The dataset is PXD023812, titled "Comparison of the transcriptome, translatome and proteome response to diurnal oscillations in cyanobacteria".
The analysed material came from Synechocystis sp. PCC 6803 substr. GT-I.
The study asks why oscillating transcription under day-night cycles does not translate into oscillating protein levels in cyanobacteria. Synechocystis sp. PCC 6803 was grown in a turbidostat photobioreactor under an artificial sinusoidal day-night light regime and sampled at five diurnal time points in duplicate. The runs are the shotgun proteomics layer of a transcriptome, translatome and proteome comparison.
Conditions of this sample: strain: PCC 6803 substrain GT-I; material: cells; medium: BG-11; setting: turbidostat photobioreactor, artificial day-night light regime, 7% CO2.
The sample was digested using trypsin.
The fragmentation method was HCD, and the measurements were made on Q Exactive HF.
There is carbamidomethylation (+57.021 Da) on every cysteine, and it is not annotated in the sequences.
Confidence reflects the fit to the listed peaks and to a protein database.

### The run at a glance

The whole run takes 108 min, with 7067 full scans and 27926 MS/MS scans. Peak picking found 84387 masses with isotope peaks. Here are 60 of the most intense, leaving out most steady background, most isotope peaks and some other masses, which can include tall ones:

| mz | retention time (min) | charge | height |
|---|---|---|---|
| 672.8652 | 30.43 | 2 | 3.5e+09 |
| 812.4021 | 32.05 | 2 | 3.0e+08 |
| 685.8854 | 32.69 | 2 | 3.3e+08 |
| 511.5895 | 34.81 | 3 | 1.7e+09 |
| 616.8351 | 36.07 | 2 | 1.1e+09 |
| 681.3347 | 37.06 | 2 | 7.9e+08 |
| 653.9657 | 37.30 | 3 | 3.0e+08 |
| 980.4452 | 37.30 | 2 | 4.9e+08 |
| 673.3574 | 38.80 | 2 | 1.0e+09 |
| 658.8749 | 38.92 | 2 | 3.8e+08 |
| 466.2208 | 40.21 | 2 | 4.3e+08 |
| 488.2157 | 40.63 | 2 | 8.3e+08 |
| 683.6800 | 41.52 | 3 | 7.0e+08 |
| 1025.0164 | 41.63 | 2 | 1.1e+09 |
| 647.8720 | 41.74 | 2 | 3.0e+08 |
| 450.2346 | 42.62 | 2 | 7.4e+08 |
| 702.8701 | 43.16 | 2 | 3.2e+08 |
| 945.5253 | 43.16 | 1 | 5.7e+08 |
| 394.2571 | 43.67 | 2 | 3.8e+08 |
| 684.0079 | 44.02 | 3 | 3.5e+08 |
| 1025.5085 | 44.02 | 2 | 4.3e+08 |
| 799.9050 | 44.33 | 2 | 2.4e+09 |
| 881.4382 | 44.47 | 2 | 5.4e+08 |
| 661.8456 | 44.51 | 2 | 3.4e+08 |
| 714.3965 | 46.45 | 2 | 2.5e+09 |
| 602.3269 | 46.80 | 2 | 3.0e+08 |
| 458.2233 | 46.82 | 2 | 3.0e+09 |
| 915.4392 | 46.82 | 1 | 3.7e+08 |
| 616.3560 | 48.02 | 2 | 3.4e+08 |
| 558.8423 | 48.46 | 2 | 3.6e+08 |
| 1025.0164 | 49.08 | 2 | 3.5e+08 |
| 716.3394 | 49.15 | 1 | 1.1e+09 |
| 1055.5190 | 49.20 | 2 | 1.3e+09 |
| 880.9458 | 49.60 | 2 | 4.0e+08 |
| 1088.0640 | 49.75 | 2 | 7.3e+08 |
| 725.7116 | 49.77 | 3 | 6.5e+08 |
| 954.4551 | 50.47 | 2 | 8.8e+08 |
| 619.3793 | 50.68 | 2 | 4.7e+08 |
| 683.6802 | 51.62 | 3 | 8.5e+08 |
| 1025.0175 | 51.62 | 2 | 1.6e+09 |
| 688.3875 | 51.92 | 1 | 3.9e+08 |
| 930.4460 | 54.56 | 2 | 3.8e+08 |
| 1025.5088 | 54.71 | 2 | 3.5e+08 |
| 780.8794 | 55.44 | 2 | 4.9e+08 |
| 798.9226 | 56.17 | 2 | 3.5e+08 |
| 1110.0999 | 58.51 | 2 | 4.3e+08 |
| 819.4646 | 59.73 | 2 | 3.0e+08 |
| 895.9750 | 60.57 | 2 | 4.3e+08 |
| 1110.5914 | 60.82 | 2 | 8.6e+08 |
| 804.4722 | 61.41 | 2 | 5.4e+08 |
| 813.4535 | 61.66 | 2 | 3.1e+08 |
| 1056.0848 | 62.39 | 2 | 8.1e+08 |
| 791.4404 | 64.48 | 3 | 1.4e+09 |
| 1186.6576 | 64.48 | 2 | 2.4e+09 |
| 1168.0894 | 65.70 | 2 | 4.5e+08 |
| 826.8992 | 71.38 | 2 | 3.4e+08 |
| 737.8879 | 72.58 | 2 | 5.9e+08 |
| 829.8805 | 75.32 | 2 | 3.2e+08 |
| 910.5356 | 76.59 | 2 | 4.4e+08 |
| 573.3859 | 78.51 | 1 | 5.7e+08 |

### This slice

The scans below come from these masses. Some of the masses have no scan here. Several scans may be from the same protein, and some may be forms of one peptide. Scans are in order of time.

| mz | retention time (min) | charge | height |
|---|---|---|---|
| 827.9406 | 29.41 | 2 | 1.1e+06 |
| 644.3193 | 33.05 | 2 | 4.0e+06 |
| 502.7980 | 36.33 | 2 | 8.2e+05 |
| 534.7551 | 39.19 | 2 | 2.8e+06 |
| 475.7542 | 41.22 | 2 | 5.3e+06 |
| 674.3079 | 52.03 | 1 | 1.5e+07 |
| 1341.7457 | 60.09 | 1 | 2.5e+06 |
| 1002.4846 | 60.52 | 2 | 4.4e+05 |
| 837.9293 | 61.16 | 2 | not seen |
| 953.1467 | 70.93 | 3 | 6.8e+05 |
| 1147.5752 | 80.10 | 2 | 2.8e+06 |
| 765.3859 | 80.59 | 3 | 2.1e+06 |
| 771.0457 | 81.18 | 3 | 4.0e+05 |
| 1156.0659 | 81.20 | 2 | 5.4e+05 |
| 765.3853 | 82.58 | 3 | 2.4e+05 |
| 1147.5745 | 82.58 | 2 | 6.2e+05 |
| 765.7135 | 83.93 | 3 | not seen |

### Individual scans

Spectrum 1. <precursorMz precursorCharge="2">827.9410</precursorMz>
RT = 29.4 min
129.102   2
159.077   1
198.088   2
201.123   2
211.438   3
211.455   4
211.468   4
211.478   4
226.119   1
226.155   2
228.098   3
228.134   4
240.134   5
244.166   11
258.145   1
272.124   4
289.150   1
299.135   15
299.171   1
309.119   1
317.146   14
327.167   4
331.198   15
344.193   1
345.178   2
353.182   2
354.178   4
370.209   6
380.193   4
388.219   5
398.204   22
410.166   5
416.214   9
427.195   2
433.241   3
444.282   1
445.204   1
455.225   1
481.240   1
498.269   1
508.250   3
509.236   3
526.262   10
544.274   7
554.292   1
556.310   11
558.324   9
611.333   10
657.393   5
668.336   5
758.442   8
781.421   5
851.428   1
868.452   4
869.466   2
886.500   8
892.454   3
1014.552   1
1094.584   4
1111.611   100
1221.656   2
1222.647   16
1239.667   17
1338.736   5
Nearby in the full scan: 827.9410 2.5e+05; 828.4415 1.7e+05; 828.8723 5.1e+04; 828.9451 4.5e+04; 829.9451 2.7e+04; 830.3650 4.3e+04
Matched peaks: 244.166 = y2+ +PK; 331.198 = y3+ +S; 444.282 = y4+ +I; 558.324 = y5+ +N; 657.393 = y6+ +V; 758.442 = y7+ +T; 886.500 = y8+ +Q; 1014.552 = y9+ +Q; 1111.611 = y10+ +P; 556.310 = y10++; 1239.667 = y11+ +Q; 1338.736 = y12+ +V; 159.077 = b2+ +AS; 317.146 = b4+ +GT; 416.214 = b5+ +V; 544.274 = b6+ +Q; 129.102 = y1-H2O+; 226.155 = y2-H2O+; 869.466 = y8-NH3+; 1094.584 = y10-NH3+; 1221.656 = y11-H2O+; 1222.647 = y11-NH3+; 611.333 = y11-H2O++; 198.088 = b3-H2O+; 299.135 = b4-H2O+; 398.204 = b5-H2O+; 526.262 = b6-H2O+; 289.150 = a4+; 388.219 = a5+; 201.123 = TV internal; 226.119 = QP internal; 228.134 = VQ internal; 240.134 = GTV-H2O internal; 258.145 = GTV internal; 345.178 = SGTV internal; 354.178 = QPQ internal; 455.225 = PQQT internal; 554.292 = PQQTV internal; 668.336 = PQQTVN internal
Assignment: ASGTVQPQQTVNISPK (very high)

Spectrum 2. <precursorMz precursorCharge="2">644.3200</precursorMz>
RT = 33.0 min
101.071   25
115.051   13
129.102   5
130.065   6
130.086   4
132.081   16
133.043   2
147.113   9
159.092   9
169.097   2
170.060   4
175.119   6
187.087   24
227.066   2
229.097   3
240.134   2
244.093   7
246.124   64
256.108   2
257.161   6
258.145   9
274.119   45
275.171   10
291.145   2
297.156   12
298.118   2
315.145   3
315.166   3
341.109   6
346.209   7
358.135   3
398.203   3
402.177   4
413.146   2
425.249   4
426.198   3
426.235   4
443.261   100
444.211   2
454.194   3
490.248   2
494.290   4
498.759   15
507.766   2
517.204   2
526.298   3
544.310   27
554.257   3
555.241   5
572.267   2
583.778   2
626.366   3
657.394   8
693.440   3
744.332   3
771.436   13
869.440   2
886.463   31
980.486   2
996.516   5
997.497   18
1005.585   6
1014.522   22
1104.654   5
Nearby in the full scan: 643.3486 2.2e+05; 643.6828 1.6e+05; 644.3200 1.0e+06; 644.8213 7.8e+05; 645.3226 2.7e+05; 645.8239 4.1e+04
Matched peaks: 147.113 = y1+ +K; 275.171 = y2+ +Q; 346.209 = y3+ +A; 443.261 = y4+ +P; 544.310 = y5+ +T; 657.394 = y6+ +L; 771.436 = y7+ +N; 886.463 = y8+ +D; 1014.522 = y9+ +Q; 507.766 = y9++; 274.119 = b2+ +SW; 402.177 = b3+ +Q; 517.204 = b4+ +D; 744.332 = b6+ +NL; 129.102 = y1-H2O+; 130.086 = y1-NH3+; 257.161 = y2-H2O+; 258.145 = y2-NH3+; 425.249 = y4-H2O+; 426.235 = y4-NH3+; 526.298 = y5-H2O+; 869.440 = y8-NH3+; 996.516 = y9-H2O+; 997.497 = y9-NH3+; 498.759 = y9-H2O++; 256.108 = b2-H2O+; 246.124 = a2+; 169.097 = PA internal; 244.093 = QD internal; 297.156 = PAQ internal; 315.145 = WQ internal; 358.135 = QDN internal; 398.203 = TPAQ internal; 444.211 = DNLT internal; 101.071 = imm. Q; 159.092 = imm. W
Assignment: SWQDNLTPAQK (very high)

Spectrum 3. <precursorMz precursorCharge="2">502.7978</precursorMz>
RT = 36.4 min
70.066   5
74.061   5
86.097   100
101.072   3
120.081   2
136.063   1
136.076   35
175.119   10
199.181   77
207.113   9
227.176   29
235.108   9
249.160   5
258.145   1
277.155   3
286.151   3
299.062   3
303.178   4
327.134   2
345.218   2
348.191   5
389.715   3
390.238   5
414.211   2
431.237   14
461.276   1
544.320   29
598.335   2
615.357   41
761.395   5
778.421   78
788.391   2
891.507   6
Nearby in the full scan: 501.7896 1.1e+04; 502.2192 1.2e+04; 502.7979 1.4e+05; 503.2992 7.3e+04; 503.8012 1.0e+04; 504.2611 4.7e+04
Matched peaks: 175.119 = y1+ +R; 303.178 = y2+ +Q; 431.237 = y3+ +Q; 544.320 = y4+ +L; 615.357 = y5+ +A; 778.421 = y6+ +Y; 389.715 = y6++; 891.507 = y7+ +L; 227.176 = b2+ +LL; 390.238 = b3+ +Y; 461.276 = b4+ +A; 286.151 = y2-NH3+; 414.211 = y3-NH3+; 598.335 = y5-NH3+; 761.395 = y6-NH3+; 199.181 = a2+; 207.113 = YA-CO internal; 235.108 = YA internal; 249.160 = LY-CO internal; 277.155 = LY internal; 348.191 = LYA internal; 86.097 = imm. L/I; 101.072 = imm. Q; 136.076 = imm. Y
Assignment: LLYALQQR (very high)

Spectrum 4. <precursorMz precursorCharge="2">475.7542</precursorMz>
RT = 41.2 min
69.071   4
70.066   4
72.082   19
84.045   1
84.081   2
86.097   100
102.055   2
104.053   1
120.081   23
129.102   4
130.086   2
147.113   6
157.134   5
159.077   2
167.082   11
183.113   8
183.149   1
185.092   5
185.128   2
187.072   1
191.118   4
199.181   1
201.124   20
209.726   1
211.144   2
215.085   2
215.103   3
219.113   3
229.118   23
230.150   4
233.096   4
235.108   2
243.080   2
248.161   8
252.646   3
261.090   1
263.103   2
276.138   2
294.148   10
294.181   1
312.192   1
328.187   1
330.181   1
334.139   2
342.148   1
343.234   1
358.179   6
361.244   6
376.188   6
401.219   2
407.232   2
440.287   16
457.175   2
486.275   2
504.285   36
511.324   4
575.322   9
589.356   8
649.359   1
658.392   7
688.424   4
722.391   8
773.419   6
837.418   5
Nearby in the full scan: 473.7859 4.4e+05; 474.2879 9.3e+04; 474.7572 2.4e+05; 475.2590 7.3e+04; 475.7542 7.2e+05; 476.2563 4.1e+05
Matched peaks: 147.113 = y1+ +K; 294.148 = y2+ +M[+15.9949]; 407.232 = y3+ +L; 504.285 = y4+ +P; 252.646 = y4++; 575.322 = y5+ +A; 722.391 = y6+ +F; 837.418 = y7+ +D; 229.118 = b2+ +ID; 376.188 = b3+ +F; 129.102 = y1-H2O+; 130.086 = y1-NH3+; 230.150 = y2-CH4SO+; 276.138 = y2-H2O+; 343.234 = y3-CH4SO+; 440.287 = y4-CH4SO+; 486.275 = y4-H2O+; 511.324 = y5-CH4SO+; 658.392 = y6-CH4SO+; 773.419 = y7-CH4SO+; 358.179 = b3-H2O+; 201.124 = a2+; 183.149 = PL-CO internal; 191.118 = FA-CO internal; 211.144 = PL internal; 219.113 = FA internal; 235.108 = DF-CO internal; 263.103 = DF internal; 334.139 = DFA internal; 70.066 = imm. P; 84.081 = imm. K-NH3; 86.097 = imm. L/I; 104.053 = imm. M; 120.081 = imm. F
Assignment: IDFAPLM[+15.9949]K (very high)

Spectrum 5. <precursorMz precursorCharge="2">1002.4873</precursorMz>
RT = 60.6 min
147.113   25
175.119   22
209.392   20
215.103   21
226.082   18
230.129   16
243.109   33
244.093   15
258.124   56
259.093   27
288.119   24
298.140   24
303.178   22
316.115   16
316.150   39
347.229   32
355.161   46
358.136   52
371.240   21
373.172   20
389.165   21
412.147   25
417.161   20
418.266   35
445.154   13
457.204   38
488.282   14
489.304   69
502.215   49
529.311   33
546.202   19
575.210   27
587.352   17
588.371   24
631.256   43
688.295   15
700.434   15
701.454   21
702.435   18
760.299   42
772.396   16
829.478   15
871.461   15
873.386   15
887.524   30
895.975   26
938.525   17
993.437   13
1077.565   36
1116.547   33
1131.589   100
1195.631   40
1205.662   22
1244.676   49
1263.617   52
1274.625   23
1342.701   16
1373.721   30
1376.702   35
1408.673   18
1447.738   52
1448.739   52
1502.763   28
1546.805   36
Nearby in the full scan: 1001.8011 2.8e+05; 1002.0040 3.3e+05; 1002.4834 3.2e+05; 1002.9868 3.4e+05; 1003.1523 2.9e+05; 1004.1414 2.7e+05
Matched peaks: 147.113 = y1+ +K; 347.229 = y3+ +SI; 418.266 = y4+ +A; 489.304 = y5+ +A; 588.371 = y6+ +V; 701.454 = y7+ +L; 887.524 = y9+ +GE; 1131.589 = y11+ +ED; 1244.676 = y12+ +I; 1373.721 = y13+ +E; 1502.763 = y14+ +E; 215.103 = b2+ +[+27.9949]-SV; 316.150 = b3+ +T; 373.172 = b4+ +G; 502.215 = b5+ +E; 631.256 = b6+ +E; 760.299 = b7+ +E; 873.386 = b8+ +I; 298.140 = b3-H2O+; 355.161 = b4-H2O+; 288.119 = TGE internal; 316.115 = GEE internal; 417.161 = TGEE internal; 445.154 = GEEE internal
Assignment: [+27.9949]-SVTGEEEIEDGELVAASIK (moderate); or S[+27.9949]VTGEEEIEDGELVAASIK (very low)

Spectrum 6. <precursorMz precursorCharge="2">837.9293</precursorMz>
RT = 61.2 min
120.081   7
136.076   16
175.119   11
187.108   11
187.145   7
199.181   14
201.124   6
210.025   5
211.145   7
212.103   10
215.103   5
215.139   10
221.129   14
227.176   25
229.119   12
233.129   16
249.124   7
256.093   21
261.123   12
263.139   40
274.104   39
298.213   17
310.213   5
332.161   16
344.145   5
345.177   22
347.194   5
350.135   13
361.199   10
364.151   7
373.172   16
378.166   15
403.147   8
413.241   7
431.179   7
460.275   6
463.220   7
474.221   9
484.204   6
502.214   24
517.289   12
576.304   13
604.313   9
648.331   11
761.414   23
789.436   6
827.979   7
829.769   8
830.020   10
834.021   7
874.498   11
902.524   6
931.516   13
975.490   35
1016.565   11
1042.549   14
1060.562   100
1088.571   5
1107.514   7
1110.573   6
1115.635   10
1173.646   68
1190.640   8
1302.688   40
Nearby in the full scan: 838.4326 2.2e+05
Matched peaks: 175.119 = y1+ +R; 361.199 = y2+ +W; 517.289 = y4+ +GV; 648.331 = y5+ +M; 761.414 = y6+ +L; 874.498 = y7+ +I; 931.516 = y8+ +G; 1060.562 = y9+ +Q[+0.9840]; 1173.646 = y10+ +I; 1302.688 = y11+ +E; 274.104 = b3+ +ASD; 373.172 = b4+ +V; 502.214 = b5+ +E; 256.093 = b3-H2O+; 484.204 = b5-H2O+; 345.177 = a4+; 474.221 = a5+; 187.108 = DV-CO internal; 199.181 = IL-CO internal; 201.124 = VE-CO internal; 215.103 = DV internal; 227.176 = IL internal; 229.119 = VE internal; 344.145 = DVE internal; 413.241 = IQ[+0.9840]GI internal; 431.179 = SDVE internal
Assignment: ASDVEIQ[+0.9840]GILMGVWR (very high)

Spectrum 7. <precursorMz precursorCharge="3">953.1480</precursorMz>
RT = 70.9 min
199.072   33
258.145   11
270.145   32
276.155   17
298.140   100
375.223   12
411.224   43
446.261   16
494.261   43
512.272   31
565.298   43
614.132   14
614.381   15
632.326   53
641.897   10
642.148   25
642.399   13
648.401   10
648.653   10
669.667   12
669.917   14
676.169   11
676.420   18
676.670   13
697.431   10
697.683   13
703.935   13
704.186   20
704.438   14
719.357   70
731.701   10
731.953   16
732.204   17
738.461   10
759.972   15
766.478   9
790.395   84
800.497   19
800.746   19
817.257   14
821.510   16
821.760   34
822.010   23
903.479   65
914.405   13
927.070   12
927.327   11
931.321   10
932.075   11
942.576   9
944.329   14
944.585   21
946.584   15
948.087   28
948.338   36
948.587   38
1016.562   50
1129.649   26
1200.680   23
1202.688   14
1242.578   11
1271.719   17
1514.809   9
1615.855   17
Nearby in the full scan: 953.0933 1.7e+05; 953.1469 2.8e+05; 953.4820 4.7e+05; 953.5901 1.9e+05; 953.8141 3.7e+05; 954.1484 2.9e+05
Matched peaks: 276.155 = y2+ +EK; 375.223 = y3+ +V; 446.261 = y4+ +A; 632.326 = y6+ +GE; 719.357 = y7+ +S; 790.395 = y8+ +A; 903.479 = y9+ +L; 1016.562 = y10+ +L; 1129.649 = y11+ +L; 1200.680 = y12+ +A; 1271.719 = y13+ +A; 1514.809 = y16+ +DGA; 1615.855 = y17+ +T; 199.072 = b2+ +[+26.0157]-DG; 298.140 = b3+ +V; 411.224 = b4+ +L; 512.272 = b5+ +T; 914.405 = b9+; 1242.578 = b12+ +SQI; 258.145 = y2-H2O+; 494.261 = b5-H2O+; 565.298 = b6-H2O+; 270.145 = a3+
Assignment: [+26.0157]-DGVLTAGNCSQITDGAAALLLASGEAVEK (high)

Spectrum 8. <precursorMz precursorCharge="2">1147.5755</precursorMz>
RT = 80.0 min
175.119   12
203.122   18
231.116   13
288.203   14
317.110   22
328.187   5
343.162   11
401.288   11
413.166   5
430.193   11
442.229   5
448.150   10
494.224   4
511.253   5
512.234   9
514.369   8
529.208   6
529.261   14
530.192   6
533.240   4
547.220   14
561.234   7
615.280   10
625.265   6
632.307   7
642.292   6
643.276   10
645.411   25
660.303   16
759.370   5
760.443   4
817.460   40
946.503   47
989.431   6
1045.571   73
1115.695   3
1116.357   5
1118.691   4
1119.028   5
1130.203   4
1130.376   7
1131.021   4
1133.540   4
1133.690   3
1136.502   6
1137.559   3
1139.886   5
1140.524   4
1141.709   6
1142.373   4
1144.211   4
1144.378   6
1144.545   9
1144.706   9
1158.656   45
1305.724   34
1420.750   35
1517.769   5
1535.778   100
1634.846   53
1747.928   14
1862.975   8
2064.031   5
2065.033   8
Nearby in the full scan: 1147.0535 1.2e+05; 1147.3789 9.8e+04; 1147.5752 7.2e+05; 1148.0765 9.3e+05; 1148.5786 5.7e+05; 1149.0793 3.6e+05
Matched peaks: 175.119 = y1+ +R; 288.203 = y2+ +L; 401.288 = y3+ +I; 514.369 = y4+ +L; 645.411 = y5+ +M; 760.443 = y6+ +D; 817.460 = y7+ +G; 946.503 = y8+ +E; 1045.571 = y9+ +V; 1158.656 = y10+ +I; 1305.724 = y11+ +F; 1420.750 = y12+ +D; 1535.778 = y13+ +D; 1634.846 = y14+ +V; 1747.928 = y15+ +L; 2064.031 = y18+ +SND; 231.116 = b2+ +VM; 547.220 = b5+ +SND; 660.303 = b6+ +L; 759.370 = b7+ +V; 989.431 = b9+ +DD; 1136.502 = b10+ +F; 1517.769 = y13-H2O+; 529.208 = b5-H2O+; 530.192 = b5-NH3+; 642.292 = b6-H2O+; 643.276 = b6-NH3+; 203.122 = a2+; 632.307 = a6+; 317.110 = SND internal; 328.187 = DLV internal; 343.162 = NDL internal; 430.193 = SNDL internal; 442.229 = NDLV internal; 448.150 = MSND internal; 2065.033 = y18+ M+1
Assignment: VMSNDLVDDFIVEGDMLILR (very high)

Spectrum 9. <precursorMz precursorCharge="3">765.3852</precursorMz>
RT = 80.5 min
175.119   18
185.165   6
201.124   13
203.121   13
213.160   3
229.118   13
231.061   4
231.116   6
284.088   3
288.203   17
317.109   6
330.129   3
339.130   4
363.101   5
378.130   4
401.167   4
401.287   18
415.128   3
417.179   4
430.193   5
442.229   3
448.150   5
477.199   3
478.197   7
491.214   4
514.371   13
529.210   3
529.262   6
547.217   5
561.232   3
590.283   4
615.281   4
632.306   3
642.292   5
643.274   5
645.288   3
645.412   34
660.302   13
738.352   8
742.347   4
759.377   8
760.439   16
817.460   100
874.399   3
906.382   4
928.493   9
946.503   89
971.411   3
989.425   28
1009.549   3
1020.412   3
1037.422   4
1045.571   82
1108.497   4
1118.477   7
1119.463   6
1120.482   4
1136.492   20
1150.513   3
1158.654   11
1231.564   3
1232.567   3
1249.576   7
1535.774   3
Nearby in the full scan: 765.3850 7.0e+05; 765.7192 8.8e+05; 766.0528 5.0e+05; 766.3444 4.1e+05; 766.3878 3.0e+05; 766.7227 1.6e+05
Same neutral mass as scan 8, at another charge and at about the same time. The peaks in common include scan 8's y4+, y5+, y6+, y7+, y8+, y9+, y10+ and y13+.
Matched peaks: 175.119 = y1+ +R; 288.203 = y2+ +L; 401.287 = y3+ +I; 514.371 = y4+ +L; 645.412 = y5+ +M; 760.439 = y6+ +D; 817.460 = y7+ +G; 946.503 = y8+ +E; 1045.571 = y9+ +V; 1158.654 = y10+ +I; 1535.774 = y13+ +DDF; 231.116 = b2+ +VM; 547.217 = b5+ +SND; 660.302 = b6+ +L; 759.377 = b7+ +V; 874.399 = b8+ +D; 989.425 = b9+ +D; 1136.492 = b10+ +F; 1249.576 = b11+ +I; 928.493 = y8-H2O+; 529.210 = b5-H2O+; 642.292 = b6-H2O+; 643.274 = b6-NH3+; 742.347 = b7-NH3+; 971.411 = b9-H2O+; 1118.477 = b10-H2O+; 1119.463 = b10-NH3+; 1231.564 = b11-H2O+; 203.121 = a2+; 632.306 = a6+; 1108.497 = a10+; 185.165 = LV-CO internal; 201.124 = DL-CO internal; 213.160 = LV internal; 229.118 = DL internal; 231.061 = DD internal; 317.109 = SND internal; 330.129 = VDD internal; 378.130 = DDF internal; 401.167 = VEGD internal; 417.179 = GDML internal; 430.193 = SNDL internal; 442.229 = NDLV internal; 448.150 = MSND internal; 477.199 = VDDF internal; 491.214 = DDFI internal; 1232.567 = b11-H2O+ M+1
Assignment: VMSNDLVDDFIVEGDMLILR (very high)

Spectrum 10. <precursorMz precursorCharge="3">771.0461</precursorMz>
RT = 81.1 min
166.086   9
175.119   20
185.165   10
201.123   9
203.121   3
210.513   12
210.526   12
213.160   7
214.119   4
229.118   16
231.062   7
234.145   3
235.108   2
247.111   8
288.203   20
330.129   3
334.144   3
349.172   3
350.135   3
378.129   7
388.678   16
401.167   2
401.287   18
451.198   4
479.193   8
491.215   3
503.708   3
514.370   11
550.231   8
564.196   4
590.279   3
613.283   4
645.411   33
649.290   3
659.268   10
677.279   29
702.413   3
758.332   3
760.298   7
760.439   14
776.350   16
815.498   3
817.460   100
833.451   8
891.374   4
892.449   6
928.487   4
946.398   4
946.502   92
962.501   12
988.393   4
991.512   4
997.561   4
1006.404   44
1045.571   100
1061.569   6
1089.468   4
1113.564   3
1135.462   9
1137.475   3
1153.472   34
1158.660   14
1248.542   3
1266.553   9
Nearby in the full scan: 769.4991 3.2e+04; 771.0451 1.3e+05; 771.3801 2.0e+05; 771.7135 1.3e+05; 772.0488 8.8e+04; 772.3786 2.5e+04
Relative to scan 8, this peptide measures about 16.98 Da heavier. Shared peaks include scan 8's y3+, y4+, y5+, y6+, y7+, y8+, y9+ and y10+. Shifted by that mass: scan 8's b5+ to 564.196, b6+ to 677.279, b7+ to 776.350, b9+ to 1006.404, b10+ to 1153.472.
Matched peaks: 175.119 = y1+ +R; 288.203 = y2+ +L; 401.287 = y3+ +I; 514.370 = y4+ +L; 645.411 = y5+ +M; 760.439 = y6+ +D; 817.460 = y7+ +G; 946.502 = y8+ +E; 1045.571 = y9+ +V; 1158.660 = y10+ +I; 247.111 = b2+ +VM[+15.9949]; 334.144 = b3+ +S; 564.196 = b5+ +N[+0.9840]D; 677.279 = b6+ +L; 776.350 = b7+ +V; 891.374 = b8+ +D; 1006.404 = b9+ +D; 1153.472 = b10+ +F; 1266.553 = b11+ +I; 928.487 = y8-H2O+; 613.283 = b6-CH4SO+; 659.268 = b6-H2O+; 758.332 = b7-H2O+; 988.393 = b9-H2O+; 1089.468 = b10-CH4SO+; 1135.462 = b10-H2O+; 1248.542 = b11-H2O+; 649.290 = a6+; 185.165 = LV-CO internal; 201.123 = DL-CO internal; 213.160 = LV internal; 229.118 = DL internal; 231.062 = N[+0.9840]D internal; 330.129 = VDD internal; 378.129 = DDF internal; 401.167 = VEGD internal; 491.215 = DDFI internal
Assignment: VM[+15.9949]SN[+0.9840]DLVDDFIVEGDMLILR (high)

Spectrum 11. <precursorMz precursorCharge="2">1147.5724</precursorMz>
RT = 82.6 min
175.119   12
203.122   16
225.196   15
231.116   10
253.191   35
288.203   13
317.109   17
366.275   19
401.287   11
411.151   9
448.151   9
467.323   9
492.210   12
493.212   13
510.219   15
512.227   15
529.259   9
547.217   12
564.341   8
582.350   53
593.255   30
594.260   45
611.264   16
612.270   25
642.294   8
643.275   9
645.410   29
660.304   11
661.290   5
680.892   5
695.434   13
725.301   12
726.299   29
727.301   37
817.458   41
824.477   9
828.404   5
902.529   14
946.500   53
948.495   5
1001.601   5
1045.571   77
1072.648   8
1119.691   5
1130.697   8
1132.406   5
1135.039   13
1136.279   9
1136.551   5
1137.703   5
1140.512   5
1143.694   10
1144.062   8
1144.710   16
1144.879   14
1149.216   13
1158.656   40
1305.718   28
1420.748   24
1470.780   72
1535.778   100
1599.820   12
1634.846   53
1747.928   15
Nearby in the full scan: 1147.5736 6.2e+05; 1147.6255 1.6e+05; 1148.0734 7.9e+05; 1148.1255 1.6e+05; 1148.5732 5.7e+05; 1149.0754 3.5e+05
Same neutral mass as scan 9, at another charge, but 2 min later. Recurring here: that scan's y2+, y3+, y5+, y7+, y8+, y9+, y10+ and y13+.
Matched peaks: 175.119 = y1+ +R; 288.203 = y2+ +L; 401.287 = y3+ +I; 645.410 = y5+ +ML; 817.458 = y7+ +GD; 946.500 = y8+ +E; 1045.571 = y9+ +V; 1158.656 = y10+ +I; 1305.718 = y11+ +F; 1420.748 = y12+ +D; 1535.778 = y13+ +D; 1634.846 = y14+ +V; 1747.928 = y15+ +L; 231.116 = b2+ +VM; 547.217 = b5+ +SND; 660.304 = b6+ +L; 642.294 = b6-H2O+; 643.275 = b6-NH3+; 203.122 = a2+; 317.109 = SND internal; 448.151 = MSND internal
Assignment: VMSNDLVDDFIVEGDMLILR (very high)

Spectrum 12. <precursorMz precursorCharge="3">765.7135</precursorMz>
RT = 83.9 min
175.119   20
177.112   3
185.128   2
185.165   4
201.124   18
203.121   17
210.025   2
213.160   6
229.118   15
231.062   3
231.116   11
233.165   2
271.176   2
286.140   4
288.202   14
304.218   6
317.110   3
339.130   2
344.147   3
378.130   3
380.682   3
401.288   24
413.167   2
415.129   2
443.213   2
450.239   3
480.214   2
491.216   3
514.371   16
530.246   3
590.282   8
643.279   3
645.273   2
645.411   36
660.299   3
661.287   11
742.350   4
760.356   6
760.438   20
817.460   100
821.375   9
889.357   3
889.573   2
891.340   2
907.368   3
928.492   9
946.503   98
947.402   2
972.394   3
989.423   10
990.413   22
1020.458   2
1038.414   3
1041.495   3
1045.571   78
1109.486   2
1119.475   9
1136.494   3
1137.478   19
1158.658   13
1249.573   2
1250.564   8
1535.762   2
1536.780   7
Compared with scan 8, this peptide measures about 0.98 Da heavier. Shared peaks include that scan's y3+, y4+, y5+, y6+, y7+, y8+, y9+ and y10+. Moved by the same mass: scan 8's b6+ to 661.287, b7+ to 760.356, b9+ to 990.413, b10+ to 1137.478.
Matched peaks: 175.119 = y1+ +R; 288.202 = y2+ +L; 401.288 = y3+ +I; 514.371 = y4+ +L; 645.411 = y5+ +M; 760.438 = y6+ +D; 817.460 = y7+ +G; 946.503 = y8+ +E; 1045.571 = y9+ +V; 1158.658 = y10+ +I; 231.116 = b2+ +VM; 661.287 = b6+; 760.356 = b7+ +V; 990.413 = b9+ +DD; 1137.478 = b10+ +F; 1250.564 = b11+ +I; 271.176 = y2-NH3+; 928.492 = y8-H2O+; 643.279 = b6-H2O+; 742.350 = b7-H2O+; 972.394 = b9-H2O+; 1119.475 = b10-H2O+; 203.121 = a2+; 1109.486 = a10+; 185.165 = LV-CO internal; 201.124 = DL-CO internal; 213.160 = LV internal; 229.118 = DL internal; 231.062 = N[+0.9840]D internal; 286.140 = VEG internal; 344.147 = N[+0.9840]DL internal; 378.130 = DDF internal; 443.213 = N[+0.9840]DLV internal; 491.216 = DDFI internal
Assignment: VMSN[+0.9840]DLVDDFIVEGDMLILR (high)

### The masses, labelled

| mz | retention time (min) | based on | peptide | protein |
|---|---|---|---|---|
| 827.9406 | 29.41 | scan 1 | ASGTVQPQQTVNISPK | Slr1207 protein (P73357) |
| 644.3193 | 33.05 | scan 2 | SWQDNLTPAQK | Ssl2717 protein (P74146) |
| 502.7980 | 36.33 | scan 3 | LLYALQQR | phaA |
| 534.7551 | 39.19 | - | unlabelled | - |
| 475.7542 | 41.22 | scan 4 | IDFAPLM[+15.9949]K | lexA |
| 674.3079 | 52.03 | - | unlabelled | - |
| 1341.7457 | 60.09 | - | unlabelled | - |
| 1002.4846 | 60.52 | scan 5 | [+27.9949]-SVTGEEEIEDGELVAASIK (site uncertain) | lexA |
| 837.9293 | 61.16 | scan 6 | ASDVEIQ[+0.9840]GILMGVWR | lexA |
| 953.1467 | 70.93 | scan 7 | [+26.0157]-DGVLTAGNCSQITDGAAALLLASGEAVEK | phaA |
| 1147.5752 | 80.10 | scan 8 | VMSNDLVDDFIVEGDMLILR | lexA |
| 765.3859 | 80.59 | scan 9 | VMSNDLVDDFIVEGDMLILR | lexA |
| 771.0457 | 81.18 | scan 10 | VM[+15.9949]SN[+0.9840]DLVDDFIVEGDMLILR | lexA |
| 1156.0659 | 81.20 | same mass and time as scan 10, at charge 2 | VM[+15.9949]SN[+0.9840]DLVDDFIVEGDMLILR | lexA |
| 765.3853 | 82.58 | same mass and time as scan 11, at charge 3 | VMSNDLVDDFIVEGDMLILR | lexA |
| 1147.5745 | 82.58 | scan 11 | VMSNDLVDDFIVEGDMLILR | lexA |
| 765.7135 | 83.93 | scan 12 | VMSN[+0.9840]DLVDDFIVEGDMLILR | lexA |

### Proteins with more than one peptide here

- Scans 3 and 7: 2 peptides of Acetyl-CoA acetyltransferase (phaA, P73825). These scans cover residues 242-270 and 365-372 of its 396 residues.
- Scans 4, 5, 6, 8, 9, 10, 11 and 12: 4 peptides of Transcription regulator LexA (lexA, P73722). These scans cover residues 98-105, 114-152 and 184-198 of its 203 residues.